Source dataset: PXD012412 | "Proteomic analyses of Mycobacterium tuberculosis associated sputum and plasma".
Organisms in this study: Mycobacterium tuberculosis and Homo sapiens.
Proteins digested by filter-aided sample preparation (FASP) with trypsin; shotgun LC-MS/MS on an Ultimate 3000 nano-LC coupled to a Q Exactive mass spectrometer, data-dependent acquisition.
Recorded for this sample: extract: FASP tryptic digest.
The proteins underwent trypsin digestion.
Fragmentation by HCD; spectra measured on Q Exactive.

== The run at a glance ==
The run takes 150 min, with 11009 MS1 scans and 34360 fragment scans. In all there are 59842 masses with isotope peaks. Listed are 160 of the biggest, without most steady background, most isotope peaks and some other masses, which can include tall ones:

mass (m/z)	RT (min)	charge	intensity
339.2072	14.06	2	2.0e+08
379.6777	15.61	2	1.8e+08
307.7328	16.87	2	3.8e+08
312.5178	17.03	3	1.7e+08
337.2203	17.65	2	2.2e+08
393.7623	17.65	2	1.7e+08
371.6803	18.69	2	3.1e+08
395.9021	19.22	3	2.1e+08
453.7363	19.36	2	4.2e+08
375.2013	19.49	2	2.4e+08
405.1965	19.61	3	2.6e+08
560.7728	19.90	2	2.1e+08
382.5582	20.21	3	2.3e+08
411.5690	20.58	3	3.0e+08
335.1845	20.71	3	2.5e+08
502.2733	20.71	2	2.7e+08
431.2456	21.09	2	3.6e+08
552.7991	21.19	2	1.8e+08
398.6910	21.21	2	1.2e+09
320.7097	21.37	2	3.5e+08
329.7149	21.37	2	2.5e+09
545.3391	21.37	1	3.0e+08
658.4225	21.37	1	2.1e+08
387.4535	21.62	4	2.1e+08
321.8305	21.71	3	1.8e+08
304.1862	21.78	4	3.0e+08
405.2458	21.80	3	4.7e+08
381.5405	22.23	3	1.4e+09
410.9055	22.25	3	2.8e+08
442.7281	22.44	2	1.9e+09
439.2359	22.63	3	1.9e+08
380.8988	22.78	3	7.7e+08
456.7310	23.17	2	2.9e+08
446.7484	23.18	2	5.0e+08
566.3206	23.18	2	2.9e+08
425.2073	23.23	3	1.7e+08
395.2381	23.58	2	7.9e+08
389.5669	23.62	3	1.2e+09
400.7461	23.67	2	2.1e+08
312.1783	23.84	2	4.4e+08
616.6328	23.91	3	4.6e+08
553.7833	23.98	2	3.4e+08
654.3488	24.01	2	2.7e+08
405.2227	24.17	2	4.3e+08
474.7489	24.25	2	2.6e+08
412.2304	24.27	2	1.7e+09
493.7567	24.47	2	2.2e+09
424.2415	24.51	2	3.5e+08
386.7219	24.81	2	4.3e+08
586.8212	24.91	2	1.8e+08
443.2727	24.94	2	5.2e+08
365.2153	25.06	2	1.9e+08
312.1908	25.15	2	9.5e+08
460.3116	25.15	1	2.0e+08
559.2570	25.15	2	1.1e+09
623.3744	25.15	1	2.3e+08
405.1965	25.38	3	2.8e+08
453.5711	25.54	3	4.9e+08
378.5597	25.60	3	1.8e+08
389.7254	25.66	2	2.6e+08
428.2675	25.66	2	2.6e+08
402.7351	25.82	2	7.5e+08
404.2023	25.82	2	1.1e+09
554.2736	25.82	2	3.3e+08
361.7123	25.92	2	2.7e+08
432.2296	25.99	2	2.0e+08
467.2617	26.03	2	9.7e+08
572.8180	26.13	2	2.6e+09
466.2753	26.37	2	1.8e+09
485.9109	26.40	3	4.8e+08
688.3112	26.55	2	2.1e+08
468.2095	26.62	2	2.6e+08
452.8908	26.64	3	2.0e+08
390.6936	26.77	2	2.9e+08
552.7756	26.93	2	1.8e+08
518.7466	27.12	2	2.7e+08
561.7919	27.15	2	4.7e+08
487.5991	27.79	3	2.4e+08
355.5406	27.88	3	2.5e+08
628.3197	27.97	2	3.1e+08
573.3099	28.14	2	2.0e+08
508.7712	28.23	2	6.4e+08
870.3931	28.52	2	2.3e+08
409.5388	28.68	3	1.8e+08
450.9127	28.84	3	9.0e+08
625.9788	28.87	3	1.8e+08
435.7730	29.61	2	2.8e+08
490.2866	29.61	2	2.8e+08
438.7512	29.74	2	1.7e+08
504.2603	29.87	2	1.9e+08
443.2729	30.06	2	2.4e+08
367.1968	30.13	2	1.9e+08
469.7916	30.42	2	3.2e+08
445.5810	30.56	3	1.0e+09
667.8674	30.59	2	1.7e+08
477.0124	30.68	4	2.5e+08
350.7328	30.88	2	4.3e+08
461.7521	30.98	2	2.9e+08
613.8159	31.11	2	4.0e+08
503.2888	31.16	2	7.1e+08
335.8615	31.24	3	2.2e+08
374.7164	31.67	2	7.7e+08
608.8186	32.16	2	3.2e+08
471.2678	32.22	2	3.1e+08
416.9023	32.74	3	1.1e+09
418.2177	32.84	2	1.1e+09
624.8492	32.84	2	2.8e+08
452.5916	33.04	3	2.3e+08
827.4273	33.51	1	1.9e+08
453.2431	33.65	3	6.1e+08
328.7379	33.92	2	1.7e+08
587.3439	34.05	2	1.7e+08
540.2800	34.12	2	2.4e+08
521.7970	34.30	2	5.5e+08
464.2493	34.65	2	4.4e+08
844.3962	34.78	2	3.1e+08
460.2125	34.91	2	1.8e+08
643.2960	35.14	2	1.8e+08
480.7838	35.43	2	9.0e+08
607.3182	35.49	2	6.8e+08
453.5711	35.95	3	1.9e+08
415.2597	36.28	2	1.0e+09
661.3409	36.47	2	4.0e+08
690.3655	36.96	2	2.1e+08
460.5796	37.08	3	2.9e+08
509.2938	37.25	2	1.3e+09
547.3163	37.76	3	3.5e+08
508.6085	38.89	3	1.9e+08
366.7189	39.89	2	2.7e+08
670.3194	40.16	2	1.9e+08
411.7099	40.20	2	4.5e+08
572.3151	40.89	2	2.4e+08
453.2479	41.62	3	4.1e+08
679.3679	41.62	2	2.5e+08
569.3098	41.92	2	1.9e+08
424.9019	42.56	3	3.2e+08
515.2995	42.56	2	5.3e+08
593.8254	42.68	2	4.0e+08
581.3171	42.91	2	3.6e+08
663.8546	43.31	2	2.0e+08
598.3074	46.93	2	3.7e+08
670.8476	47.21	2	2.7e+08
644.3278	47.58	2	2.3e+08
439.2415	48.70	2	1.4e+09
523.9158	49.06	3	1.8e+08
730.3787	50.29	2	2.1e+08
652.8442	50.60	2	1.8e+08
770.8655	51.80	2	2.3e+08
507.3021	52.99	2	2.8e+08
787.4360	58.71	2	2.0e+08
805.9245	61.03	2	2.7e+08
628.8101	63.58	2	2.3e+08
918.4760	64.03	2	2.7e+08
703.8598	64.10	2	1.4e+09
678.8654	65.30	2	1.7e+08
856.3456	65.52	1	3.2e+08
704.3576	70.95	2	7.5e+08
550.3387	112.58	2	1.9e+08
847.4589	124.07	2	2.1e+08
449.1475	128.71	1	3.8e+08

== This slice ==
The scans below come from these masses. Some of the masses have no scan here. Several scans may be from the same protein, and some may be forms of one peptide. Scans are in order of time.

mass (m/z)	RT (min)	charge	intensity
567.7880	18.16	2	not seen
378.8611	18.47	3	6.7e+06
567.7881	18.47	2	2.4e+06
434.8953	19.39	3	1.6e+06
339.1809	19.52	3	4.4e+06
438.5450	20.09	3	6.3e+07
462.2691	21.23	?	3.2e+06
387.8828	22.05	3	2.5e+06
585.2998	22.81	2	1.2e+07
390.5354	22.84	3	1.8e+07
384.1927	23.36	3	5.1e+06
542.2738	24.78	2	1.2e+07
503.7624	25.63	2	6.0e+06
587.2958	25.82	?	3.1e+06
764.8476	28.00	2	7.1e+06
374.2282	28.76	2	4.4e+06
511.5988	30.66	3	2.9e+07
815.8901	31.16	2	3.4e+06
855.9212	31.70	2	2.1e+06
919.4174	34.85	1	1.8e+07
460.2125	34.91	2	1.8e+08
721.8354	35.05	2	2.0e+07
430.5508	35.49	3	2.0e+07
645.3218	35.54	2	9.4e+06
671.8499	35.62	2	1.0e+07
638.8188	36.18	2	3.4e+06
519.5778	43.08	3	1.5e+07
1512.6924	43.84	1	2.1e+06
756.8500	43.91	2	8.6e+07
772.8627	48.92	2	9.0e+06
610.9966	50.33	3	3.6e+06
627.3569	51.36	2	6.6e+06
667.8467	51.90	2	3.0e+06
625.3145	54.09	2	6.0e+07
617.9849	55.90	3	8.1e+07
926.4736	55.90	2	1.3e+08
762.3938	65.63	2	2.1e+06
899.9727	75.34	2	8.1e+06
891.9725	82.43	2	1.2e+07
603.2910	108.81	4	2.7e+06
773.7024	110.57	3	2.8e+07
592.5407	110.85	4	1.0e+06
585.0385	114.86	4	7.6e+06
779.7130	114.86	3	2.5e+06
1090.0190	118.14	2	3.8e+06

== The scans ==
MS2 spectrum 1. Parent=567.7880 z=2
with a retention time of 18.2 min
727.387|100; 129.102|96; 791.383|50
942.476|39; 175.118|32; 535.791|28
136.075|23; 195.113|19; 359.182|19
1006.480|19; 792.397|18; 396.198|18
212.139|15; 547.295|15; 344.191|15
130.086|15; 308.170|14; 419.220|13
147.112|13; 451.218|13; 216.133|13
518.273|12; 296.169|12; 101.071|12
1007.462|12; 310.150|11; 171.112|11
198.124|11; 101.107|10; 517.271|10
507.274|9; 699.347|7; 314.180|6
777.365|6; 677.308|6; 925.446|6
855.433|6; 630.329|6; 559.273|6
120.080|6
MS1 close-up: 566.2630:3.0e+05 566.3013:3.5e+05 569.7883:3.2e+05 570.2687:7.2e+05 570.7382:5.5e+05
Ion assignments: 175.118 y1 +R; 547.295 y4 +GLW[+15.9949]; 791.383 y6 +PM[+15.9949]; 396.198 y6 2+; 1006.480 y8 +SQ; 216.133 b2 +KS; 344.191 b3 +Q; 359.182 y2-H2O; 630.329 y5-CH4SO; 677.308 y5-NH3; 727.387 y6-CH4SO; 942.476 y8-CH4SO; 198.124 b2-H2O; 101.107 a1; 535.791 prec-CH4SO 2+; 559.273 prec-NH3 2+; 101.071 immonium Q
Sequence: KSQPM[+15.9949]GLW[+15.9949]R
Confidence: 70%
Other contenders: anything else 30%
Source protein: Zinc-alpha-2-glycoprotein (AZGP1, P25311), if the peptide is right

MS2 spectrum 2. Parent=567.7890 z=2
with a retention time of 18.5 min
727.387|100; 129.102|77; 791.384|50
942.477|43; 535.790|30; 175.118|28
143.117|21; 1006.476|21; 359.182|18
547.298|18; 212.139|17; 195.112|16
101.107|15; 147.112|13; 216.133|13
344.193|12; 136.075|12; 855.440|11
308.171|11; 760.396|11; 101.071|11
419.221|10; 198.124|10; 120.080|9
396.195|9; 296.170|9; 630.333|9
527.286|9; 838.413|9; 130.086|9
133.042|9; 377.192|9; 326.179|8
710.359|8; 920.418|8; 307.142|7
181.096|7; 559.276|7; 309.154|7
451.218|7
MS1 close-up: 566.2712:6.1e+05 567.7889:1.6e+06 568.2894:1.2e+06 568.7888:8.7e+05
Ion assignments: 175.118 y1 +R; 377.192 y2 +W[+15.9949]; 547.298 y4 +GL; 791.384 y6 +PM[+15.9949]; 396.195 y6 2+; 1006.476 y8 +SQ; 216.133 b2 +KS; 344.193 b3 +Q; 359.182 y2-H2O; 630.333 y5-CH4SO; 727.387 y6-CH4SO; 855.440 y7-CH4SO; 942.477 y8-CH4SO; 198.124 b2-H2O; 326.179 b3-H2O; 101.107 a1; 535.790 prec-CH4SO 2+; 559.276 prec-NH3 2+; 101.071 immonium Q
Sequence: KSQPM[+15.9949]GLW[+15.9949]R
Confidence: 85%
Other contenders: KSQP[+15.9949]MGLW[+15.9949]R 5%
Source protein: Zinc-alpha-2-glycoprotein (AZGP1, P25311)

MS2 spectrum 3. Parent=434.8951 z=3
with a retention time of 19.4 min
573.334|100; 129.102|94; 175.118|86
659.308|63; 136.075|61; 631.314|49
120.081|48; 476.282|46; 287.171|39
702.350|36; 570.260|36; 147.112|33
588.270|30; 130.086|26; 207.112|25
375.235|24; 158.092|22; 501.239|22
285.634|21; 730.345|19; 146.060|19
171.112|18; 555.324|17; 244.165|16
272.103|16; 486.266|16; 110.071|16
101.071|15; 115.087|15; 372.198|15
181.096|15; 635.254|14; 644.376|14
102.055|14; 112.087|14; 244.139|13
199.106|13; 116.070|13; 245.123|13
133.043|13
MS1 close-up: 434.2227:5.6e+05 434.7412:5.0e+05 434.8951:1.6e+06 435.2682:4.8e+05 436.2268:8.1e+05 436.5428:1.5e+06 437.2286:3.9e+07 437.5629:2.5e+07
Ion assignments: 175.118 y1 +R; 375.235 y3 +LS; 476.282 y4 +T; 573.334 y5 +P; 287.171 y5 2+; 644.376 y6 +A; 244.139 b2 +RS; 372.198 b3 +Q; 501.239 b4 +E; 588.270 b5 +S; 659.308 b6 +A; 730.345 b7 +A; 158.092 y1-NH3; 245.123 y2-NH3; 555.324 y5-H2O; 570.260 b5-H2O; 285.634 b5-H2O 2+; 631.314 a6; 702.350 a7; 171.112 internal-PT-CO; 181.096 internal-PT-H2O; 199.106 internal-PT; 101.071 immonium Q; 102.055 immonium E; 112.087 immonium R-NH3
Sequence: RSQESAAPTLSR
Confidence: 99%
Source protein: Mucin-5AC (MUC5AC, P98088)

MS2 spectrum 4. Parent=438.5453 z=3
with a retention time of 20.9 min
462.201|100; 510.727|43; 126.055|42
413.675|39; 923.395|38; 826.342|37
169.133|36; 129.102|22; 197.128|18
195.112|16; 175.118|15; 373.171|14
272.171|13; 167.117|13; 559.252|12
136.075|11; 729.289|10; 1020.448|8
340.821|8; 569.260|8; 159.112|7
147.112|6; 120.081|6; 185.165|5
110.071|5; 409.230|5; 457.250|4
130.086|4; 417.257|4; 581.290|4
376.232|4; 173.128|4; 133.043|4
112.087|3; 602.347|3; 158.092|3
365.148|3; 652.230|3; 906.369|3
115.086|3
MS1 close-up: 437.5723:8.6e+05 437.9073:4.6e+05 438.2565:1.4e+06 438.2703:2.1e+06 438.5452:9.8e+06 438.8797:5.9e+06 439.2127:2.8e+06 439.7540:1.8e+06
Ion assignments: 175.118 y1 +R; 272.171 y2 +P; 409.230 y3 +H; 569.260 y4 +C[+57.0215]; 729.289 y5 +C[+57.0215]; 365.148 y5 2+; 826.342 y6 +P; 413.675 y6 2+; 923.395 y7 +P; 462.201 y7 2+; 1020.448 y8 +P; 510.727 y8 2+; 340.821 y8 3+; 559.252 y9 2+ +P; 373.171 y9 3+; 197.128 b2 +VP; 158.092 y1-NH3; 906.369 y7-NH3; 169.133 a2; 167.117 internal-PP-CO; 195.112 internal-PP; 652.230 internal-PPC[+57.0215]C[+57.0215]H; 110.071 immonium H; 112.087 immonium R-NH3; 133.043 immonium C(cam)
Sequence: VPPPPPC[+57.0215]C[+57.0215]HPR
Confidence: 99%
Source protein: Immunoglobulin alpha-2 heavy chain (P0DOX2) (or a close relative)

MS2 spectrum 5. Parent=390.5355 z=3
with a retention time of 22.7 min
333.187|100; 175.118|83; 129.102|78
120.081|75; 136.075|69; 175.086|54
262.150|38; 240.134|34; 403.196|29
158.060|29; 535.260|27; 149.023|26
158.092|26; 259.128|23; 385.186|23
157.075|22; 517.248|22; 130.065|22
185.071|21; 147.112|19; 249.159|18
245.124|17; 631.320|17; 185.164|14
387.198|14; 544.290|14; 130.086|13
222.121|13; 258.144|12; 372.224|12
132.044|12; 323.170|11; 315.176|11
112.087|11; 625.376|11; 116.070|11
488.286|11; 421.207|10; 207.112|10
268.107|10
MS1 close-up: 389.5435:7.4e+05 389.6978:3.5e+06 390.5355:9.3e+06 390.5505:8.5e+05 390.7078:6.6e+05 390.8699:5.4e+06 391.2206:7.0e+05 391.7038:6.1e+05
Ion assignments: 175.118 y1 +R; 262.150 y2 +S; 333.187 y3 +A; 535.260 y4 +W[+15.9949]; 258.144 b2 +EK; 421.207 b3 +Y; 158.092 y1-NH3; 245.124 y2-NH3; 315.176 y3-H2O; 517.248 y4-H2O; 259.128 y4-H2O 2+; 240.134 b2-H2O; 403.196 b3-H2O; 112.087 immonium R-NH3; 136.075 immonium Y
Sequence: EKYLTW[+15.9949]ASR
Confidence: 90%
Source protein: Immunoglobulin alpha-2 heavy chain (P0DOX2) (or a close relative)

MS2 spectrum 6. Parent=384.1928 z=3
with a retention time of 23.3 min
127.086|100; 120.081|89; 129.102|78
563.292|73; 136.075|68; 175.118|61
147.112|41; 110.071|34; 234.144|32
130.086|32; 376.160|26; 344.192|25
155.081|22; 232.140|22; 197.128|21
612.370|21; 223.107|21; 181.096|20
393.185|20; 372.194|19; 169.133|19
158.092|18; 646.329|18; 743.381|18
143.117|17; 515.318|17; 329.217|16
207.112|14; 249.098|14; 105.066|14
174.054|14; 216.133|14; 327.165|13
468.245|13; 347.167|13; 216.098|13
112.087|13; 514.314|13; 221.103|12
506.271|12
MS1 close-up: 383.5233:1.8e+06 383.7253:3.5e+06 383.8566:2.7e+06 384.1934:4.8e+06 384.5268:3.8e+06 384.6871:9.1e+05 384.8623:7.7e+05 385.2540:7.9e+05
Relative to scan 2, the neutral mass is about 15.99 Da heavier. Shared peaks include that scan's b2, b3 and y1. Moved by the same mass: scan 2's y2 to 393.185, y4 to 563.292.
Ion assignments: 175.118 y1 +R; 393.185 y2 +W[+31.9898]; 506.271 y3 +L; 563.292 y4 +G; 216.133 b2 +KS; 344.192 b3 +Q; 158.092 y1-NH3; 376.160 y2-NH3; 646.329 y5-CH4SO; 743.381 y6-CH4SO; 327.165 b3-NH3; 112.087 immonium R-NH3
Sequence: KSQPM[+15.9949]GLW[+31.9898]R
Confidence: 90%
Source protein: Zinc-alpha-2-glycoprotein (AZGP1, P25311)

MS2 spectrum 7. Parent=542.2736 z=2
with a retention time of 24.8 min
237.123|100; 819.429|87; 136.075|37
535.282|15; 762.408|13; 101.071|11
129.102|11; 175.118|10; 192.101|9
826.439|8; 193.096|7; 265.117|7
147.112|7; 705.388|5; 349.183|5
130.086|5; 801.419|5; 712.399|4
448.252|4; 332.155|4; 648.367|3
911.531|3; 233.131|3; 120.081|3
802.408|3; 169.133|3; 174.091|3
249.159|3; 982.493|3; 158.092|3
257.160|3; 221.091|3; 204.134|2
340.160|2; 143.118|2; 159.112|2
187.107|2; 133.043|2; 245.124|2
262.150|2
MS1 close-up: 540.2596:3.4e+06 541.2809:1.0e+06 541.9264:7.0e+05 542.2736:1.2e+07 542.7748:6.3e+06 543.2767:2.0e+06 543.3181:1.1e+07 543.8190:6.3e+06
Ion assignments: 175.118 y1 +R; 262.150 y2 +S; 349.183 y3 +S; 448.252 y4 +V; 535.282 y5 +S; 648.367 y6 +L; 705.388 y7 +G; 762.408 y8 +G; 819.429 y9 +G; 982.493 y10 +Y; 265.117 b2 +TY; 158.092 y1-NH3; 245.124 y2-NH3; 332.155 y3-NH3; 801.419 y9-H2O; 802.408 y9-NH3; 237.123 a2; 159.112 internal-SV-CO; 187.107 internal-SV; 193.096 internal-YG-CO; 221.091 internal-YG; 136.075 immonium Y
Sequence: TYGGGLSVSSR
Confidence: 99%
Source protein: Keratin, type I cytoskeletal 16 (KRT16, P08779) (or a close relative), a common contaminant

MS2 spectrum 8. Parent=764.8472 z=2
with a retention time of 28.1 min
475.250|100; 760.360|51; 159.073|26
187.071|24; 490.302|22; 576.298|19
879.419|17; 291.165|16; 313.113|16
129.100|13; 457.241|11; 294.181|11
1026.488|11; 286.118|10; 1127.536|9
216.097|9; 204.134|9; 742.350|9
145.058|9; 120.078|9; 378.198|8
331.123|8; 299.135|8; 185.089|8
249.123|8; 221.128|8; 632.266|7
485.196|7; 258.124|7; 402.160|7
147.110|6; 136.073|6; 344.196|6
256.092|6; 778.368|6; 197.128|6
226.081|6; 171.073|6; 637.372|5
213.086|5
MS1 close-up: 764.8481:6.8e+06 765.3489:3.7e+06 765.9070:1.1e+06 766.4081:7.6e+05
Ion assignments: 204.134 y2 +GK; 291.165 y3 +S; 378.198 y4 +S; 475.250 y5 +P; 576.298 y6 +T; 778.368 y7 +W[+15.9949]; 879.419 y8 +T; 1026.488 y9 +F; 1127.536 y10 +T; 187.071 b2 +DA; 331.123 b4 +SG; 402.160 b5 +A; 457.241 y5-H2O; 760.360 y7-H2O; 256.092 b3-H2O; 313.113 b4-H2O; 485.196 b6-H2O; 632.266 b7-H2O; 159.073 a2; 216.097 internal-ASG; 221.128 internal-TF-CO; 249.123 internal-TF; 120.078 immonium F
Sequence: DASGATFTW[+15.9949]TPSSGK
Confidence: 90%
Source protein: Immunoglobulin alpha-2 heavy chain (P0DOX2) (or a close relative)

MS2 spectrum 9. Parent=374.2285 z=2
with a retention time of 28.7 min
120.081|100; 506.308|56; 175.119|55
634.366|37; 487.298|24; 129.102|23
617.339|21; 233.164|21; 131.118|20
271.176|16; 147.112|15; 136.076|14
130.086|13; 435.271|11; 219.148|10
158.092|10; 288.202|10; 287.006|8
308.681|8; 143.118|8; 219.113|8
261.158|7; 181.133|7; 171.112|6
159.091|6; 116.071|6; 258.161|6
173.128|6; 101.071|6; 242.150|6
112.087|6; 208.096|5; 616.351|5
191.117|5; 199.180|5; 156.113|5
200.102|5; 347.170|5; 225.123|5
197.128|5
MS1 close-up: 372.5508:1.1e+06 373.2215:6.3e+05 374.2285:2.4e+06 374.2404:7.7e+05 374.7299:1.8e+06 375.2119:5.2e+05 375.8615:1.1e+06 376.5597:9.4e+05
Ion assignments: 288.202 y2 +RL; 435.271 y3 +F; 506.308 y4 +A; 171.112 b2 +AV; 242.150 b3 +A; 616.351 b6 +AFR; 308.681 b6 2+; 271.176 y2-NH3; 143.118 a2; 112.087 immonium R-NH3; 120.081 immonium F
Sequence: AVAAFRL
Confidence: 95%
Source protein: Biotin synthase (bioB, A0A0U0QS88, Mycobacterium tuberculosis)

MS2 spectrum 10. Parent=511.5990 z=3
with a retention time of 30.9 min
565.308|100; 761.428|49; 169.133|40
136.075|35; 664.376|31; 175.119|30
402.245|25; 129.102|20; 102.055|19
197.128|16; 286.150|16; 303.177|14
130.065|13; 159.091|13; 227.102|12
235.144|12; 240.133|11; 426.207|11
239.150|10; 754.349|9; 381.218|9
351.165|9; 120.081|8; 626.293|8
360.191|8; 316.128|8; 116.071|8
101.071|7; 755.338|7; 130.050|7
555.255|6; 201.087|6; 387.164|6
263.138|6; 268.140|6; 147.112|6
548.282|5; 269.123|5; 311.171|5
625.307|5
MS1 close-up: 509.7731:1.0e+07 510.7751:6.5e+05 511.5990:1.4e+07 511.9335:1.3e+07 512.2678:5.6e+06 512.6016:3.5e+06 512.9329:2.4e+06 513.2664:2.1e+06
Ion assignments: 175.119 y1 +R; 303.177 y2 +Q; 402.245 y3 +V; 565.308 y4 +Y; 664.376 y5 +V; 761.428 y6 +P; 381.218 y6 2+; 286.150 y2-NH3; 548.282 y4-NH3; 239.150 b2-H2O; 240.133 b2-NH3; 120.081 b2-H2O 2+; 555.255 b4-NH3; 625.307 b5-H2O; 626.293 b5-NH3; 754.349 b6-H2O; 755.338 b6-NH3; 101.071 a1; 169.133 internal-PV-CO; 197.128 internal-PV; 201.087 internal-EA; 227.102 internal-EP; 235.144 internal-VY-CO; 263.138 internal-VY; 316.128 internal-WE; 360.191 internal-PVY; 387.164 internal-WEA; 102.055 immonium E; 136.075 immonium Y; 159.091 immonium W
Sequence: QKWEAEPVYVQR
Confidence: 99%
Source protein: Zinc-alpha-2-glycoprotein (AZGP1, P25311)

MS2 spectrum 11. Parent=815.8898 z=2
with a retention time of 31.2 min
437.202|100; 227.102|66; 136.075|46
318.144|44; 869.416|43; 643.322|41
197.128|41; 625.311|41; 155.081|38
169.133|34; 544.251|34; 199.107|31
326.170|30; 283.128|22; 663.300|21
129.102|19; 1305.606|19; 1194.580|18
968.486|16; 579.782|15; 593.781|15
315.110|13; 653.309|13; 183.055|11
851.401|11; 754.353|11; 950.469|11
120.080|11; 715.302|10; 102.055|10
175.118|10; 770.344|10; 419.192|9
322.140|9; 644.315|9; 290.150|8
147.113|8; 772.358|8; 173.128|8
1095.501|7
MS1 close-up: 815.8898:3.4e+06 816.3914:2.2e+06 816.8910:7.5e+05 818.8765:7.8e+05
Ion assignments: 283.128 y2 +YT; 437.202 y4 +PG; 663.300 y6 +PE; 1305.606 y12; 653.309 y12 2+; 197.128 b2 +VP; 326.170 b3 +E; 869.416 b8; 968.486 b9 +V; 1194.580 b11 +PE; 102.055 y1-H2O; 322.140 y3-H2O; 419.192 y4-H2O; 851.401 b8-H2O; 950.469 b9-H2O; 169.133 a2; 155.081 internal-PG; 199.107 internal-PE-CO; 227.102 internal-PE; 315.110 internal-PGC[+57.0215]; 318.144 internal-PGY; 544.251 internal-PGC[+57.0215]TK; 643.322 internal-PGC[+57.0215]TKV; 136.075 immonium Y
Sequence: VPEPGC[+57.0215]TKVPEPGYT
Confidence: 90%
Source protein: Small proline-rich protein 3 (SPRR3, Q9UBC9)

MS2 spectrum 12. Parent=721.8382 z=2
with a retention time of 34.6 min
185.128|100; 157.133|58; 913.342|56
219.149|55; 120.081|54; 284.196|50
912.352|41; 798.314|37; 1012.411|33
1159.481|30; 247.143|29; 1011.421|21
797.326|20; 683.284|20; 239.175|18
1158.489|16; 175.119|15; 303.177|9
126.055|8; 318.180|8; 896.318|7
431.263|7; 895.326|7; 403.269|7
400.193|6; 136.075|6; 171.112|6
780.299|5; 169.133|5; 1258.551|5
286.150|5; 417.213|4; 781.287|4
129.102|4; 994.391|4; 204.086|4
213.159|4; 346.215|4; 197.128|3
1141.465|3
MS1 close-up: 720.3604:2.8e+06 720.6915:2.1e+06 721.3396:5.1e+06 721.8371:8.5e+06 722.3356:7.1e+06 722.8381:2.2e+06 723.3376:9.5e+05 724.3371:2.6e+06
Ion assignments: nothing assigned
Sequence: none found

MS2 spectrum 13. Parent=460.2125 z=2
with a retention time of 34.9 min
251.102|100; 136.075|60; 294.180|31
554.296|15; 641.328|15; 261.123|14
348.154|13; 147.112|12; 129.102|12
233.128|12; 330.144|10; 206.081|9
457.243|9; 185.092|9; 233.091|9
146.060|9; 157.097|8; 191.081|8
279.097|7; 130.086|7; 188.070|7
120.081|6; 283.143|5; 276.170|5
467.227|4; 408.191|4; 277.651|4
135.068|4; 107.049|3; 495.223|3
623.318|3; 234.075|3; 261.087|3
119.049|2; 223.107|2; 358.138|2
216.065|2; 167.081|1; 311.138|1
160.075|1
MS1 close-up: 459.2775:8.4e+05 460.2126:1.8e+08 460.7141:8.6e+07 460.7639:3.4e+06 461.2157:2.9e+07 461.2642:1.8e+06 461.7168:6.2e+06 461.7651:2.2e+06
Ion assignments: 147.112 y1 +K; 294.180 y2 +F; 457.243 y3 +Y; 554.296 y4 +P; 277.651 y4 2+; 641.328 y5 +S; 279.097 b2 +DY; 129.102 y1-H2O; 130.086 y1-NH3; 276.170 y2-H2O; 623.318 y5-H2O; 261.087 b2-H2O; 251.102 a2; 157.097 internal-SP-CO; 167.081 internal-SP-H2O; 185.092 internal-SP; 233.128 internal-PY-CO; 261.123 internal-PY; 283.143 internal-YF-CO; 311.138 internal-YF; 330.144 internal-YSP-H2O; 348.154 internal-YSP; 408.191 internal-PYF; 495.223 internal-SPYF; 120.081 immonium F; 136.075 immonium Y
Sequence: DYSPYFK
Confidence: 99%
Source protein: Keratin, type I cytoskeletal 16 (KRT16, P08779) (or a close relative), a common contaminant

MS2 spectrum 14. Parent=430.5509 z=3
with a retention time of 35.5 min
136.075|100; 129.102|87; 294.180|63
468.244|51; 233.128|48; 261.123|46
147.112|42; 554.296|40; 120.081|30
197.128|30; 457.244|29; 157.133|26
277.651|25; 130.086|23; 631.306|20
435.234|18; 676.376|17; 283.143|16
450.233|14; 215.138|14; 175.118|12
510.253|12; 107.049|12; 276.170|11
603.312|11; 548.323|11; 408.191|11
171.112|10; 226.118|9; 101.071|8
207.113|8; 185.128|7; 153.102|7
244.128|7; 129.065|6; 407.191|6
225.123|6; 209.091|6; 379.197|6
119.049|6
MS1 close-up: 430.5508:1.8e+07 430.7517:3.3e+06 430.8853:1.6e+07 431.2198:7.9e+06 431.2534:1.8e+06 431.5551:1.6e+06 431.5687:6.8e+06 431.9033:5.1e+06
Against scan 13, this peptide measures about 370.22 Da heavier. The peaks in common include scan 13's y1, y2, y3, y4 and y4 2+.
Ion assignments: 147.112 y1 +K; 294.180 y2 +F; 457.244 y3 +Y; 554.296 y4 +P; 277.651 y4 2+; 129.102 y1-H2O; 130.086 y1-NH3; 276.170 y2-H2O; 225.123 b2-H2O; 468.244 b4-H2O; 631.306 b5-H2O; 215.138 a2; 233.128 internal-PY-CO; 244.128 internal-KD; 261.123 internal-PY; 407.191 internal-KDY; 408.191 internal-PYF; 120.081 immonium F; 136.075 immonium Y
Sequence: EIKDYSPYFK
Confidence: 90%
Source protein: Keratin, type I cytoskeletal 16 (KRT16, P08779) (or a close relative), a common contaminant

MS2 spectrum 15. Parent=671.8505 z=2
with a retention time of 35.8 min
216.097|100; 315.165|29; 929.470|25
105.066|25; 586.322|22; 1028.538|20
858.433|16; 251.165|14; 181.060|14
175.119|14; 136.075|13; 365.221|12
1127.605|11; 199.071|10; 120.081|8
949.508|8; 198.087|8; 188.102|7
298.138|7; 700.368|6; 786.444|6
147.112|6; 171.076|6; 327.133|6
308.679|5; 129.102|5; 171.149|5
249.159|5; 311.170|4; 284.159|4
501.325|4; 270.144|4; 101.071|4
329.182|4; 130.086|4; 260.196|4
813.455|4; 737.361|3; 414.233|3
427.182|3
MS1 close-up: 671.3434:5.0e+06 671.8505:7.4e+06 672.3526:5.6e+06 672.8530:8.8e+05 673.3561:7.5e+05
Ion assignments: 175.119 y1 +R; 1127.605 y9; 216.097 b2 +NT; 329.182 b3 +L; 813.455 y7-CH4SO; 198.087 b2-H2O; 199.071 b2-NH3; 311.170 b3-H2O; 188.102 a2; 315.165 internal-NSL; 101.071 immonium Q
Sequence: NTLHLQM[+15.9949]NSLR
Confidence: 50%
Other contenders: NTLYLQM[+15.9949]SSLR picked at isotope +1 5%; anything else 45%
Source protein: Probable non-functional immunoglobulin heavy variable 3-38-3 (IGHV3-38-3, P0DTE1), if the peptide is right

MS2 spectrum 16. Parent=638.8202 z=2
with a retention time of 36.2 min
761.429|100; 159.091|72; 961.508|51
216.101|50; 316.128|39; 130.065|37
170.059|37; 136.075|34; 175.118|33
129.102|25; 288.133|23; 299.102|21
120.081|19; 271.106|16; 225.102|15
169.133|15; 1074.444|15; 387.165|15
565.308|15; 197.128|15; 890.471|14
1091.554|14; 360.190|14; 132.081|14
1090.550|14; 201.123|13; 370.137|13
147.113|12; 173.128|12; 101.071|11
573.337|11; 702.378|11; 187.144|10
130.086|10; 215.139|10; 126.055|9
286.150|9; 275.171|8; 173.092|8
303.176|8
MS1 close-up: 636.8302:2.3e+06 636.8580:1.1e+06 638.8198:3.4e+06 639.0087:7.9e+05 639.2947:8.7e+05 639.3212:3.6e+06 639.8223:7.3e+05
Relative to scan 10, the neutral mass is about 256.15 Da lighter. Recurring here: scan 10's y1, y2, y4 and y6.
Ion assignments: 175.118 y1 +R; 303.176 y2 +Q; 565.308 y4 +YV; 761.429 y6 +PV; 890.471 y7 +E; 961.508 y8 +A; 1090.550 y9 +E; 316.128 b2 +WE; 387.165 b3 +A; 286.150 y2-NH3; 288.133 a2; 169.133 internal-PV-CO; 197.128 internal-PV; 360.190 internal-PVY; 101.071 immonium Q; 136.075 immonium Y; 159.091 immonium W; 1091.554 y9 isotope
Sequence: WEAEPVYVQR
Confidence: 99%
Source protein: Zinc-alpha-2-glycoprotein (AZGP1, P25311)

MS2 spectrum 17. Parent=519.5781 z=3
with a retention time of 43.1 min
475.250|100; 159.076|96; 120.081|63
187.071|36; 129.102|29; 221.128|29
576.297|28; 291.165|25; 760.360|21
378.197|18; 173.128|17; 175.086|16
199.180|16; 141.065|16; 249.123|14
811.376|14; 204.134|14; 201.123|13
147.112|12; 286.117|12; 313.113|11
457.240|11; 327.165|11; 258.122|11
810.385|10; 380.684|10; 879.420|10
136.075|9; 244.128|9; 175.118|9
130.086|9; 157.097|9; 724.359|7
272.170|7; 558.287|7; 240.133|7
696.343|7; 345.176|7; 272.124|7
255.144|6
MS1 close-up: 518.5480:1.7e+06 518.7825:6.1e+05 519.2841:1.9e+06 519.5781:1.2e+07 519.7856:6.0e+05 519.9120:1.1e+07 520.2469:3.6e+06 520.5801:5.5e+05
Ion assignments: 147.112 y1 +K; 204.134 y2 +G; 291.165 y3 +S; 378.197 y4 +S; 475.250 y5 +P; 576.297 y6 +T; 879.420 y8 +TW[+15.9949]; 187.071 b2 +DA; 129.102 y1-H2O; 130.086 y1-NH3; 457.240 y5-H2O; 558.287 y6-H2O; 760.360 y7-H2O; 380.684 y7-H2O 2+; 313.113 b4-H2O; 159.076 a2; 157.097 internal-GV; 173.128 internal-VT-CO; 201.123 internal-VT; 221.128 internal-TF-CO; 244.128 internal-SGV; 249.123 internal-TF; 272.124 internal-PSS; 345.176 internal-SGVT; 120.081 immonium F
Sequence: DASGVTFTW[+15.9949]TPSSGK
Confidence: 75%
Other contenders: anything else 25%
Source protein: Immunoglobulin heavy constant alpha 1 (IGHA1, P01876), if the peptide is right

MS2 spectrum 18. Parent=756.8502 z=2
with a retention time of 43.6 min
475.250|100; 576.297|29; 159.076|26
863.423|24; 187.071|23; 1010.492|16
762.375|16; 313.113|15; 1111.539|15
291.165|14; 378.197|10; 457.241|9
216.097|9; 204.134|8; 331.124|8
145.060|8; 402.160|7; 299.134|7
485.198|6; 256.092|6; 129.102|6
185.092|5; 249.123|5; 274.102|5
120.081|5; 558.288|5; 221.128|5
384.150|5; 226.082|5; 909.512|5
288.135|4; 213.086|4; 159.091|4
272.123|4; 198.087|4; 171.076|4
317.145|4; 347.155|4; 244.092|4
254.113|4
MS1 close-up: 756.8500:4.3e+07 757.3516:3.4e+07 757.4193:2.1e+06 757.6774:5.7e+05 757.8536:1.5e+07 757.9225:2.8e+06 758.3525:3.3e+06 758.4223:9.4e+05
Against scan 8, the neutral mass is about 15.99 Da lighter. Shared peaks include scan 8's b2, b4, b5, y2, y3, y4, y5 and y6. Moved by the same mass: that scan's y7 to 762.375, y8 to 863.423, y9 to 1010.492, y10 to 1111.539.
Ion assignments: 204.134 y2 +GK; 291.165 y3 +S; 378.197 y4 +S; 475.250 y5 +P; 576.297 y6 +T; 762.375 y7 +W; 863.423 y8 +T; 1010.492 y9 +F; 1111.539 y10 +T; 187.071 b2 +DA; 274.102 b3 +S; 331.124 b4 +G; 402.160 b5 +A; 129.102 y1-H2O; 457.241 y5-H2O; 558.288 y6-H2O; 256.092 b3-H2O; 313.113 b4-H2O; 384.150 b5-H2O; 485.198 b6-H2O; 159.076 a2; 145.060 internal-SG; 185.092 internal-PS; 198.087 internal-ASG-H2O; 216.097 internal-ASG; 221.128 internal-TF-CO; 249.123 internal-TF; 254.113 internal-PSS-H2O; 272.123 internal-PSS; 288.135 internal-TW; 317.145 internal-SGAT; 120.081 immonium F; 159.091 immonium W
Sequence: DASGATFTWTPSSGK
Confidence: 99%
Source protein: Immunoglobulin alpha-2 heavy chain (P0DOX2) (or a close relative)

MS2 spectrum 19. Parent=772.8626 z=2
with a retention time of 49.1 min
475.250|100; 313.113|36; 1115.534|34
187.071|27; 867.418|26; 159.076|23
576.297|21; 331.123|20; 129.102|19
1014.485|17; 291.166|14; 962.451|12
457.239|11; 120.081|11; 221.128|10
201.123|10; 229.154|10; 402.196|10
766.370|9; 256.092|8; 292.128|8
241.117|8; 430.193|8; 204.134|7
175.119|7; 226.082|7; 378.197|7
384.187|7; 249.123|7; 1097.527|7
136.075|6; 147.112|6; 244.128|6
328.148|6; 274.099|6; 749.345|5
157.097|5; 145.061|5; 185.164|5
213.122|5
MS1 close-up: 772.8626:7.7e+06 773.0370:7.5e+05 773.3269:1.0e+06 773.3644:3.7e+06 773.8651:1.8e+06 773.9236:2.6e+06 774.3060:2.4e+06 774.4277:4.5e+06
Ion assignments: 147.112 y1 +K; 204.134 y2 +G; 291.166 y3 +S; 378.197 y4 +S; 475.250 y5 +P; 576.297 y6 +T; 766.370 y7 +W[+3.9949]; 867.418 y8 +T; 1014.485 y9 +F; 1115.534 y10 +T; 187.071 b2 +DA; 274.099 b3 +S; 331.123 b4 +G; 430.193 b5 +V; 129.102 y1-H2O; 457.239 y5-H2O; 749.345 y7-NH3; 1097.527 y10-H2O; 256.092 b3-H2O; 313.113 b4-H2O; 159.076 a2; 402.196 a5; 145.061 internal-SG; 157.097 internal-GV; 201.123 internal-VT; 221.128 internal-TF-CO; 244.128 internal-SGV; 249.123 internal-TF; 292.128 internal-TW[+3.9949]; 120.081 immonium F
Sequence: DASGVTFTW[+3.9949]TPSSGK
Confidence: 90%
Source protein: Immunoglobulin heavy constant alpha 1 (IGHA1, P01876)

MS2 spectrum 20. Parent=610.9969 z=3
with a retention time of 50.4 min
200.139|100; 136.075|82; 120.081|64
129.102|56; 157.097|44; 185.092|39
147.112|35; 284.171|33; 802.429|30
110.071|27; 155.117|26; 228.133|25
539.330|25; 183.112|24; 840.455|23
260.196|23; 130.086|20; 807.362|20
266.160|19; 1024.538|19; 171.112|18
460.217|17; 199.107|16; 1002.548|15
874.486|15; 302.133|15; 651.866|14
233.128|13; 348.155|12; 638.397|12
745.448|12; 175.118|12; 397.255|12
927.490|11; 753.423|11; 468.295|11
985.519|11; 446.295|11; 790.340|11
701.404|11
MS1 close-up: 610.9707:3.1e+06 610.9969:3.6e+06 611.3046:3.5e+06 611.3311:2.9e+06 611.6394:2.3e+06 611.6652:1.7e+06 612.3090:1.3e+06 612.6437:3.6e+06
Ion assignments: 147.112 y1 +K; 260.196 y2 +L; 446.295 y4 +SV; 745.448 y7 +GLE; 874.486 y8 +E; 1002.548 y9 +Q; 651.866 y12 2+ +ATK; 701.404 y13 2+ +V; 802.429 y15 2+ +SD; 228.133 b2 +NL; 129.102 y1-H2O; 130.086 y1-NH3; 985.519 y9-NH3; 200.139 a2; 302.133 internal-SDV
Sequence: NLSDVATKQEGLESVLK
Confidence: 99%
Source protein: Junction plakoglobin (JUP, P14923)

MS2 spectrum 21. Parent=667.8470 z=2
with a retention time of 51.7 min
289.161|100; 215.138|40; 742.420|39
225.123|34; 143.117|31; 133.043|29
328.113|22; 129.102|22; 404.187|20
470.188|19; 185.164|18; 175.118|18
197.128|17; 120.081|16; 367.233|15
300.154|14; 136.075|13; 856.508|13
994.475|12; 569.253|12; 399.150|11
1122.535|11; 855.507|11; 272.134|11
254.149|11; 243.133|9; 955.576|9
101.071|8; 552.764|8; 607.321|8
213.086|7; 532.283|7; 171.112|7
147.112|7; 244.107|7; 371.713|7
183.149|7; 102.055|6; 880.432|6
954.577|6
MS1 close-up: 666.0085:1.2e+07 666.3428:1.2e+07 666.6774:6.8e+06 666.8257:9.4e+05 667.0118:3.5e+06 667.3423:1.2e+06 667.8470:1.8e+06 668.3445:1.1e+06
Ion assignments: 175.118 y1 +R; 607.321 y4 +W[+31.9898]TL; 880.432 y6 +C[+57.0215]L; 994.475 y7 +N; 1122.535 y8 +Q; 552.764 y8-H2O 2+; 185.164 a2; 101.071 immonium Q; 133.043 immonium C(cam)
Sequence: LVQNC[+57.0215]LW[+31.9898]TLR
Confidence: 40%
Other contenders: anything else 60%
Source protein: Junction plakoglobin (JUP, P14923) (or a close relative), if the peptide is right

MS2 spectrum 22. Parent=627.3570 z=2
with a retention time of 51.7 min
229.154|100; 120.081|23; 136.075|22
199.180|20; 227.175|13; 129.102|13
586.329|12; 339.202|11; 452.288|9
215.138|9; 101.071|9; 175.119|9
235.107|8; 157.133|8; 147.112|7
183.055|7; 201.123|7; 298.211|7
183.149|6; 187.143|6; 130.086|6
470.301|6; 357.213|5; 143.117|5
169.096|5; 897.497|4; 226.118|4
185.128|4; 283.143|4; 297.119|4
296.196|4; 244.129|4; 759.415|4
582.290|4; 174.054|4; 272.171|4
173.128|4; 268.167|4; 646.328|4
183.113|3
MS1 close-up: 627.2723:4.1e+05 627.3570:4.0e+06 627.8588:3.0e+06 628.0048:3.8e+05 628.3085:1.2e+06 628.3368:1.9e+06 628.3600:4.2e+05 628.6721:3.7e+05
Ion assignments: 229.154 y2 +PI; 357.213 y3 +Q; 227.175 b2 +II; 298.211 b3 +A; 470.301 b5 +AT; 897.497 b9; 339.202 y3-H2O; 452.288 b5-H2O; 199.180 a2; 157.133 internal-IA-CO; 185.128 internal-IA; 187.143 internal-TI-CO; 215.138 internal-TI; 226.118 internal-QP; 244.129 internal-AAT; 101.071 immonium Q
Sequence: IIAATIENAQPI
Confidence: 85%
Other contenders: anything else 15%
Source protein: Keratin, type I cytoskeletal 16 (KRT16, P08779) (or a close relative), a common contaminant

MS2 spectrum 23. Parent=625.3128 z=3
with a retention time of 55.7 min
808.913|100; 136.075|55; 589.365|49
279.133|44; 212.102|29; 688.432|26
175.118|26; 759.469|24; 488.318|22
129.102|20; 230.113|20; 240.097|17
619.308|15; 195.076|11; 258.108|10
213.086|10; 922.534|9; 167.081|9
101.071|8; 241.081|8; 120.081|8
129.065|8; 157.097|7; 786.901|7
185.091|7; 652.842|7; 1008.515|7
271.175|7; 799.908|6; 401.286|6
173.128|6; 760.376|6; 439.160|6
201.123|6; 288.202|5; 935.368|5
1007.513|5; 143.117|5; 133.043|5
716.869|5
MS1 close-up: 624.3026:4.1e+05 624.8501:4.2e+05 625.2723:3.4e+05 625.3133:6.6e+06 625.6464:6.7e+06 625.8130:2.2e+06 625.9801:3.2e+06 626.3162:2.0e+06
Ion assignments: nothing assigned
Sequence: no peptide assigned

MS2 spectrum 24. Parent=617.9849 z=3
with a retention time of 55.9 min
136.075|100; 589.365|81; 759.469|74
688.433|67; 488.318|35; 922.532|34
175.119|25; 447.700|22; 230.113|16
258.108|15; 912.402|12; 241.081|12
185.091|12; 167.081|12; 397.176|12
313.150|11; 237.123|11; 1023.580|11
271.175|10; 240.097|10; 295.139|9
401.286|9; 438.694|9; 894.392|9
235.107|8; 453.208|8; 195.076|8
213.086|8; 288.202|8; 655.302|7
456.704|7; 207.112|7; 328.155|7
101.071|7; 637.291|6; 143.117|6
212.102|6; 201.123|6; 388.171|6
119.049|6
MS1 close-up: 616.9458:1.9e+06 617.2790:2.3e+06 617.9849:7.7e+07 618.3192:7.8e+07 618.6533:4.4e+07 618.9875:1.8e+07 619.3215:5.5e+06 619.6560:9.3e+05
Ion assignments: 175.119 y1 +R; 288.202 y2 +L; 401.286 y3 +I; 488.318 y4 +S; 589.365 y5 +T; 688.433 y6 +V; 759.469 y7 +A; 922.532 y8 +Y; 1023.580 y9 +T; 258.108 b2 +QE; 271.175 y2-NH3; 240.097 b2-H2O; 241.081 b2-NH3; 912.402 b9-H2O; 101.071 a1; 230.113 a2; 167.081 internal-PS-H2O; 185.091 internal-PS; 201.123 internal-VT; 207.112 internal-YA-CO; 235.107 internal-YA; 295.139 internal-PSQ-H2O; 313.150 internal-PSQ; 136.075 immonium Y
Sequence: QEPSQGTTTYAVTSILR
Confidence: 99%
Source protein: Immunoglobulin alpha-2 heavy chain (P0DOX2) (or a close relative)

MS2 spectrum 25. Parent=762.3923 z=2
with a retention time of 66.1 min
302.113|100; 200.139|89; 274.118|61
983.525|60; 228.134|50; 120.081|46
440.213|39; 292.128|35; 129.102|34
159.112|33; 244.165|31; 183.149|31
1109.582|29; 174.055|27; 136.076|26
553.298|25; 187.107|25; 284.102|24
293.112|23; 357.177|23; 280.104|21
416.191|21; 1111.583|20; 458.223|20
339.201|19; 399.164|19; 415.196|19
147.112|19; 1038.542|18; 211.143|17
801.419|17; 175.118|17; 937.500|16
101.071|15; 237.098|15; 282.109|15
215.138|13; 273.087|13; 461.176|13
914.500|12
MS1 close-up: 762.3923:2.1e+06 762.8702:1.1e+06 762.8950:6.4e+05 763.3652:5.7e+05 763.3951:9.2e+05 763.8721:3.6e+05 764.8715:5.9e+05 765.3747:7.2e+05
Ion assignments: 147.112 y1 +K; 244.165 y2 +P; 937.500 y9; 1038.542 y10 +T; 1109.582 y11 +A; 302.113 b2 +DW; 415.196 b3 +I; 129.102 y1-H2O; 284.102 b2-H2O; 274.118 a2; 120.081 immonium F
Sequence: DWIATSGISTTFPK
Confidence: 90%
Source protein: Transmembrane protease serine 11D (TMPRSS11D, O60235)

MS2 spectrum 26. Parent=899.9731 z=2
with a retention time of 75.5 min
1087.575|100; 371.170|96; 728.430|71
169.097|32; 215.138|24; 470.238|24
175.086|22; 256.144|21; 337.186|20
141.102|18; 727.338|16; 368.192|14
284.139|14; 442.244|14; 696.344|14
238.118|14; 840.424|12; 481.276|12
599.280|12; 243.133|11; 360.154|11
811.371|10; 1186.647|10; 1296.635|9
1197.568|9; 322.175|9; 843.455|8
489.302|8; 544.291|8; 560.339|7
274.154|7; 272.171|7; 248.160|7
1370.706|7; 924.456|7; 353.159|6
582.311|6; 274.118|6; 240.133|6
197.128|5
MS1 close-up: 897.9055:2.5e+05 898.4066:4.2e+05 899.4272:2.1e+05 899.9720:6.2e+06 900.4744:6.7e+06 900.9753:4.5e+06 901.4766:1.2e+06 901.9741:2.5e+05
Ion assignments: 248.160 y2 +TK; 489.302 y4 +QI; 560.339 y5 +A; 728.430 y7 +PA; 843.455 y8 +D; 1087.575 y10 +PF; 544.291 y10 2+; 1186.647 y11 +V; 243.133 b2 +EI; 1370.706 y12-H2O; 322.175 b3-H2O; 215.138 a2; 240.133 internal-PAA; 360.154 internal-PFD; 368.192 internal-PAAQ; 371.170 internal-PAW[+15.9949]; 470.238 internal-PAW[+15.9949]V; 481.276 internal-PAAQI; 599.280 internal-PFDPAA
Sequence: EIPAW[+15.9949]VPFDPAAQITK
Confidence: 75%
Other contenders: anything else 25%
Source protein: Zinc-alpha-2-glycoprotein (AZGP1, P25311), if the peptide is right

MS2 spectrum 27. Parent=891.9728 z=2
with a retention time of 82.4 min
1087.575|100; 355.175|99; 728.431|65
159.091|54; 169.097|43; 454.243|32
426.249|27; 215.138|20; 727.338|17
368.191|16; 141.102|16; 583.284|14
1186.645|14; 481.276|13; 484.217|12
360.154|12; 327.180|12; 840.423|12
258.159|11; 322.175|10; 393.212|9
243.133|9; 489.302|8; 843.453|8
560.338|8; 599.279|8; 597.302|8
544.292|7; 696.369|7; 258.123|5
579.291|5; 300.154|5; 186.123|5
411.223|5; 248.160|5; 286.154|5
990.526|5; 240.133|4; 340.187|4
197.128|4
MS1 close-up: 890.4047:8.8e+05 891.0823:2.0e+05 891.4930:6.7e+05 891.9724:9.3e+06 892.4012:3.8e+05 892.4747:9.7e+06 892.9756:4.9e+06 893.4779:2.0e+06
Ion assignments: 248.160 y2 +TK; 489.302 y4 +QI; 560.338 y5 +A; 728.431 y7 +PA; 843.453 y8 +D; 990.526 y9 +F; 1087.575 y10 +P; 544.292 y10 2+; 1186.645 y11 +V; 243.133 b2 +EI; 340.187 b3 +P; 411.223 b4 +A; 597.302 b5 +W; 696.369 b6 +V; 322.175 b3-H2O; 393.212 b4-H2O; 579.291 b5-H2O; 215.138 a2; 141.102 internal-PA-CO; 169.097 internal-PA; 197.128 internal-VP; 240.133 internal-PAA; 258.123 internal-AW; 258.159 internal-WV-CO; 286.154 internal-WV; 355.175 internal-PAW; 360.154 internal-PFD; 368.191 internal-PAAQ; 454.243 internal-PAWV; 481.276 internal-PAAQI; 599.279 internal-PFDPAA; 159.091 immonium W
Sequence: EIPAWVPFDPAAQITK
Confidence: 99%
Source protein: Zinc-alpha-2-glycoprotein (AZGP1, P25311)

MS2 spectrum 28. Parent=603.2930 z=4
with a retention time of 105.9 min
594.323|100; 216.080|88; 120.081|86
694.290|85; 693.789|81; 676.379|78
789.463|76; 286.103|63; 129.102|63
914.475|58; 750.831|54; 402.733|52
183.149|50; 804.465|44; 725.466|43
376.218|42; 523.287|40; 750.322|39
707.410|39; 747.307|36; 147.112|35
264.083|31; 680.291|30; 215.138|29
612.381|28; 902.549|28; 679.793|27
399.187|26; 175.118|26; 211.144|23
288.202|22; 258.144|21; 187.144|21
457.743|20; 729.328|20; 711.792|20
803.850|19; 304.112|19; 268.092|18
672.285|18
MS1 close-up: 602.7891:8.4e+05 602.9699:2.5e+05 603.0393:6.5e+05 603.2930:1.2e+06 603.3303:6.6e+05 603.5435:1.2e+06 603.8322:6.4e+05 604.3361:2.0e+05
Ion assignments: 147.112 y1 +K; 376.218 y3 +TQ; 523.287 y4 +F; 594.323 y5 +A; 707.410 y6 +L; 804.465 y7 +P; 402.733 y7 2+; 711.792 b12 2+; 747.307 b13 2+ +A; 803.850 b14 2+ +L; 129.102 y1-H2O; 258.144 y2-NH3; 120.081 immonium F
Sequence: KGDTFSC[+57.0215]M[+15.9949]VGH[+57.0215]EALPLAFTQK
Confidence: 20%
Other contenders: KGDTFSC[+57.0215]M[+15.9949]VGHE[+57.0215]ALPLAFTQK 5%; anything else 75%
Source protein: Immunoglobulin heavy constant alpha 1 (IGHA1, P01876), if the peptide is right

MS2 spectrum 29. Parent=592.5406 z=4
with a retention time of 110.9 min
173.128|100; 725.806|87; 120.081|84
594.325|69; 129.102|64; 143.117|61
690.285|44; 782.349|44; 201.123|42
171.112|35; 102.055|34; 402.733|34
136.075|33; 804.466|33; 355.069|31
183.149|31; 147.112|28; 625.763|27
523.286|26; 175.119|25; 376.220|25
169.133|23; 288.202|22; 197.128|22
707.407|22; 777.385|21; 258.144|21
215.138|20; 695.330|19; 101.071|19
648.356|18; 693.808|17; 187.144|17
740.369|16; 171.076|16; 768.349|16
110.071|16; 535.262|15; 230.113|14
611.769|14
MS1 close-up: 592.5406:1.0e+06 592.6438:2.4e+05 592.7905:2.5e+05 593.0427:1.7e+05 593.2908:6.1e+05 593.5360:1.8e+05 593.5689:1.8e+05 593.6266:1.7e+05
Ion assignments: 147.112 y1 +K; 376.220 y3 +TQ; 523.286 y4 +F; 594.325 y5 +A; 707.407 y6 +L; 804.466 y7 +P; 402.733 y7 2+; 625.763 b11 2+; 690.285 b12 2+ +E; 725.806 b13 2+ +A; 782.349 b14 2+ +L; 129.102 y1-H2O; 258.144 y2-NH3; 230.113 internal-TQ; 101.071 immonium Q; 102.055 immonium E; 110.071 immonium H; 120.081 immonium F
Sequence: KGETFSC[+57.0215]M[+15.9949]VGHEALPLAFTQK
Confidence: 90%
Source protein: Immunoglobulin alpha-2 heavy chain (P0DOX2) (or a close relative)

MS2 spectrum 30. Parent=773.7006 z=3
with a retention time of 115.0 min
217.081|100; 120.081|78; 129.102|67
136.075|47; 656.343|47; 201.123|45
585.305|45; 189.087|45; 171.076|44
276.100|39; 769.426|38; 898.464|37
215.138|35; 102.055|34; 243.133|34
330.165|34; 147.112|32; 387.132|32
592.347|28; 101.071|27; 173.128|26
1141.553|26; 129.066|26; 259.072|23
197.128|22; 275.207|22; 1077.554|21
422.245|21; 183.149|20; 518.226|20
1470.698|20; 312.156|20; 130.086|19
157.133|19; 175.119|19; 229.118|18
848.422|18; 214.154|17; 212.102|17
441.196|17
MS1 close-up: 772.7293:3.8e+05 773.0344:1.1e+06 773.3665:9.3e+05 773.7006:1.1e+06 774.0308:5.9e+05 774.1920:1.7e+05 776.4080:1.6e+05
Ion assignments: 147.112 y1 +K; 1141.553 y9; 1470.698 y12 +ESL; 129.102 y1-H2O; 130.086 y1-NH3; 201.123 y2-NH3; 330.165 y3-NH3; 101.071 a1; 102.055 immonium E; 136.075 immonium Y
Sequence: QN[+0.9840]KINYSESLYRQAM[+15.9949]EEAK
Confidence: 30%
Other contenders: QNKIN[+0.9840]YSESLYRQAM[+15.9949]EEAK 20%; QNKINYSESLYRQ[+0.9840]AM[+15.9949]EEAK 5%; anything else 45%
Source protein: Nebulin (NEB, P20929), if the peptide is right

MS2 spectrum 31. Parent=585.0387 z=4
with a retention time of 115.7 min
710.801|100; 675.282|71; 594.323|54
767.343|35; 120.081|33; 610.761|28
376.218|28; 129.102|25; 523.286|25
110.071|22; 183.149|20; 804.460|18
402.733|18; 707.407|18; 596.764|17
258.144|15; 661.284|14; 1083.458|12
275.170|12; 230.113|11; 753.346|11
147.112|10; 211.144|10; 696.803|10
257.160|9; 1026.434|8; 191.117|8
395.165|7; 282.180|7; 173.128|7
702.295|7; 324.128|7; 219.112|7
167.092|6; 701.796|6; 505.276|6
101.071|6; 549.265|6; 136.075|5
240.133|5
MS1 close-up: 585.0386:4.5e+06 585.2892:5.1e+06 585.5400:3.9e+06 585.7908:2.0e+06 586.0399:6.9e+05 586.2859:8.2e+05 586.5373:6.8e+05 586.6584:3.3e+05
Ion assignments: 147.112 y1 +K; 275.170 y2 +Q; 376.218 y3 +T; 523.286 y4 +F; 594.323 y5 +A; 707.407 y6 +L; 804.460 y7 +P; 402.733 y7 2+; 549.265 b5; 1026.434 b9; 1083.458 b10 +G; 610.761 b11 2+ +H; 675.282 b12 2+ +E; 710.801 b13 2+ +A; 767.343 b14 2+ +L; 129.102 y1-H2O; 257.160 y2-H2O; 258.144 y2-NH3; 505.276 y4-H2O; 701.796 b13-H2O 2+; 183.149 internal-LP-CO; 191.117 internal-AF-CO; 211.144 internal-LP; 219.112 internal-AF; 230.113 internal-TQ; 282.180 internal-ALP; 324.128 internal-GHE; 395.165 internal-GHEA; 101.071 immonium Q; 110.071 immonium H; 120.081 immonium F; 702.295 b13-H2O 2+ isotope
Sequence: KGDTFSC[+57.0215]MVGHEALPLAFTQK
Confidence: 99%
Source protein: Immunoglobulin heavy constant alpha 1 (IGHA1, P01876)

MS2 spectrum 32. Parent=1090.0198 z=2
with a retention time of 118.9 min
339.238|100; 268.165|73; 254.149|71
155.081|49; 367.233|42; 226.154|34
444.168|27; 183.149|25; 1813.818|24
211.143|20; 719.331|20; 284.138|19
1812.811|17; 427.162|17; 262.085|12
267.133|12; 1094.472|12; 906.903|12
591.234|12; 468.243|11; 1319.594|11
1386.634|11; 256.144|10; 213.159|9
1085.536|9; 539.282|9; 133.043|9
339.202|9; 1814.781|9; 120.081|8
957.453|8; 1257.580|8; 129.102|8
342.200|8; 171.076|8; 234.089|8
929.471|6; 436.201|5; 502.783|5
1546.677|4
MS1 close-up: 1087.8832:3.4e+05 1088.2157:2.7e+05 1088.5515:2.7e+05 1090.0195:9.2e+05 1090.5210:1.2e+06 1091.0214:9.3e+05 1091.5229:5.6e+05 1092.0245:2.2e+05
Ion assignments: 267.133 y2 +TF; 427.162 y3 +C[+57.0215]; 1094.472 y9; 1812.811 y14; 906.903 y14 2+; 211.143 b2 +IP; 268.165 b3 +G; 367.233 b4 +V; 957.453 b8; 183.149 a2; 339.238 a4; 929.471 a8; 254.149 internal-PGV; 339.202 internal-PLQ; 436.201 internal-C[+57.0215]FK; 444.168 internal-PWC[+57.0215]; 468.243 internal-PLQE; 539.282 internal-PLQEA; 591.234 internal-PWC[+57.0215]F; 719.331 internal-PWC[+57.0215]FK; 120.081 immonium F; 133.043 immonium C(cam); 1813.818 y14 isotope
Sequence: IPGVPWC[+57.0215]FKPLQEAEC[+57.0215]TF
Confidence: 90%
Source protein: Trefoil factor 3 (TFF3, Q07654)

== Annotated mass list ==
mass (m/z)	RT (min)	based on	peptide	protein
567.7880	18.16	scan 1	KSQPM[+15.9949]GLW[+15.9949]R (uncertain)	AZGP1, if the peptide is right
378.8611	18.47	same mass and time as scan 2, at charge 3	KSQPM[+15.9949]GLW[+15.9949]R (site uncertain)	AZGP1
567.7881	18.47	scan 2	KSQPM[+15.9949]GLW[+15.9949]R (site uncertain)	AZGP1
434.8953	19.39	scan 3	RSQESAAPTLSR	MUC5AC
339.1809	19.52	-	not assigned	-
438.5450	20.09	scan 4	VPPPPPC[+57.0215]C[+57.0215]HPR	Immunoglobulin alpha-2 heavy chain (P0DOX2) (or a close relative)
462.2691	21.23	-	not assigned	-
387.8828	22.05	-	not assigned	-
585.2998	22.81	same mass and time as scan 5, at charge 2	EKYLTW[+15.9949]ASR	Immunoglobulin alpha-2 heavy chain (P0DOX2) (or a close relative)
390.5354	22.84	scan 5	EKYLTW[+15.9949]ASR	Immunoglobulin alpha-2 heavy chain (P0DOX2) (or a close relative)
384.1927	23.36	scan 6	KSQPM[+15.9949]GLW[+31.9898]R	AZGP1
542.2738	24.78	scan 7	TYGGGLSVSSR	KRT16 (or a close relative), a contaminant
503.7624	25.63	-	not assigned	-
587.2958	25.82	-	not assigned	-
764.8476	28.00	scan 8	DASGATFTW[+15.9949]TPSSGK	Immunoglobulin alpha-2 heavy chain (P0DOX2) (or a close relative)
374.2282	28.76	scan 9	AVAAFRL	bioB
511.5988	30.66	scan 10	QKWEAEPVYVQR	AZGP1
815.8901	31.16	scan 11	VPEPGC[+57.0215]TKVPEPGYT	SPRR3
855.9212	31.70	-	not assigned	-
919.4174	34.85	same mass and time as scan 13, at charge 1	DYSPYFK	KRT16 (or a close relative), a contaminant
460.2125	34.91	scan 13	DYSPYFK	KRT16 (or a close relative), a contaminant
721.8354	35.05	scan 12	not assigned	-
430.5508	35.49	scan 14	EIKDYSPYFK	KRT16 (or a close relative), a contaminant
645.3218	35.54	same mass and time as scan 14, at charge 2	EIKDYSPYFK	KRT16 (or a close relative), a contaminant
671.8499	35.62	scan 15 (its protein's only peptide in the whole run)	NTLHLQM[+15.9949]NSLR (only a guess)	IGHV3-38-3, if the peptide is right (rests on one peptide)
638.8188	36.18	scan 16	WEAEPVYVQR	AZGP1
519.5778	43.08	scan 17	DASGVTFTW[+15.9949]TPSSGK (uncertain)	IGHA1, if the peptide is right
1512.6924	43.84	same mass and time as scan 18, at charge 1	DASGATFTWTPSSGK	Immunoglobulin alpha-2 heavy chain (P0DOX2) (or a close relative)
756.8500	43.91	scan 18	DASGATFTWTPSSGK	Immunoglobulin alpha-2 heavy chain (P0DOX2) (or a close relative)
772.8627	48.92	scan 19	DASGVTFTW[+3.9949]TPSSGK	IGHA1
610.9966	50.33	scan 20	NLSDVATKQEGLESVLK	JUP
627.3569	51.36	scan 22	IIAATIENAQPI	KRT16 (or a close relative), a contaminant
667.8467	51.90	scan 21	LVQNC[+57.0215]LW[+31.9898]TLR (only a guess)	JUP (or a close relative), if the peptide is right
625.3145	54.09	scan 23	not assigned	-
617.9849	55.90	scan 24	QEPSQGTTTYAVTSILR	Immunoglobulin alpha-2 heavy chain (P0DOX2) (or a close relative)
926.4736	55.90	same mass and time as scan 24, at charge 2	QEPSQGTTTYAVTSILR	Immunoglobulin alpha-2 heavy chain (P0DOX2) (or a close relative)
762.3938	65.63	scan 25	DWIATSGISTTFPK	TMPRSS11D
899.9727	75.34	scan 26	EIPAW[+15.9949]VPFDPAAQITK (uncertain)	AZGP1, if the peptide is right
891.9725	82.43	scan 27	EIPAWVPFDPAAQITK	AZGP1
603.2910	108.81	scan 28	KGDTFSC[+57.0215]M[+15.9949]VGH[+57.0215]EALPLAFTQK (only a guess)	IGHA1, if the peptide is right
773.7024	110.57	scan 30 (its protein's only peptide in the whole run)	QN[+0.9840]KINYSESLYRQAM[+15.9949]EEAK (only a guess)	NEB, if the peptide is right (rests on one peptide)
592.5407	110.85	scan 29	KGETFSC[+57.0215]M[+15.9949]VGHEALPLAFTQK	Immunoglobulin alpha-2 heavy chain (P0DOX2) (or a close relative)
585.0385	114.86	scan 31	KGDTFSC[+57.0215]MVGHEALPLAFTQK	IGHA1
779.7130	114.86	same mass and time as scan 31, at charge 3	KGDTFSC[+57.0215]MVGHEALPLAFTQK	IGHA1
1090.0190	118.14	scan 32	IPGVPWC[+57.0215]FKPLQEAEC[+57.0215]TF	TFF3

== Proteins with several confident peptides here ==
- Scans 2, 6, 10, 16 and 27: 4 peptides of Zinc-alpha-2-glycoprotein (AZGP1, P25311). These scans cover residues 67-75 and 150-177 of its 298 residues. Scans 1 and 26 may belong here too.
- Scans 4, 5, 8, 18, 24 and 29: 5 peptides of Immunoglobulin alpha-2 heavy chain (P0DOX2). These scans cover residues 218-228, 256-270, 376-401 and 409-429 of its 455 residues. Each could also come from a close relative.
- Scans 7, 13, 14 and 22: 4 peptides of Keratin, type I cytoskeletal 16 (KRT16, P08779), a common contaminant. These scans cover residues 45-55, 160-169 and 178-189 of its 473 residues. 2 of the peptides could also come from a close relative.
- Scans 19 and 31: 2 peptides of Immunoglobulin heavy constant alpha 1 (IGHA1, P01876). These scans cover residues 154-168 and 307-327 of its 398 residues. Scans 17 and 28 may belong here too.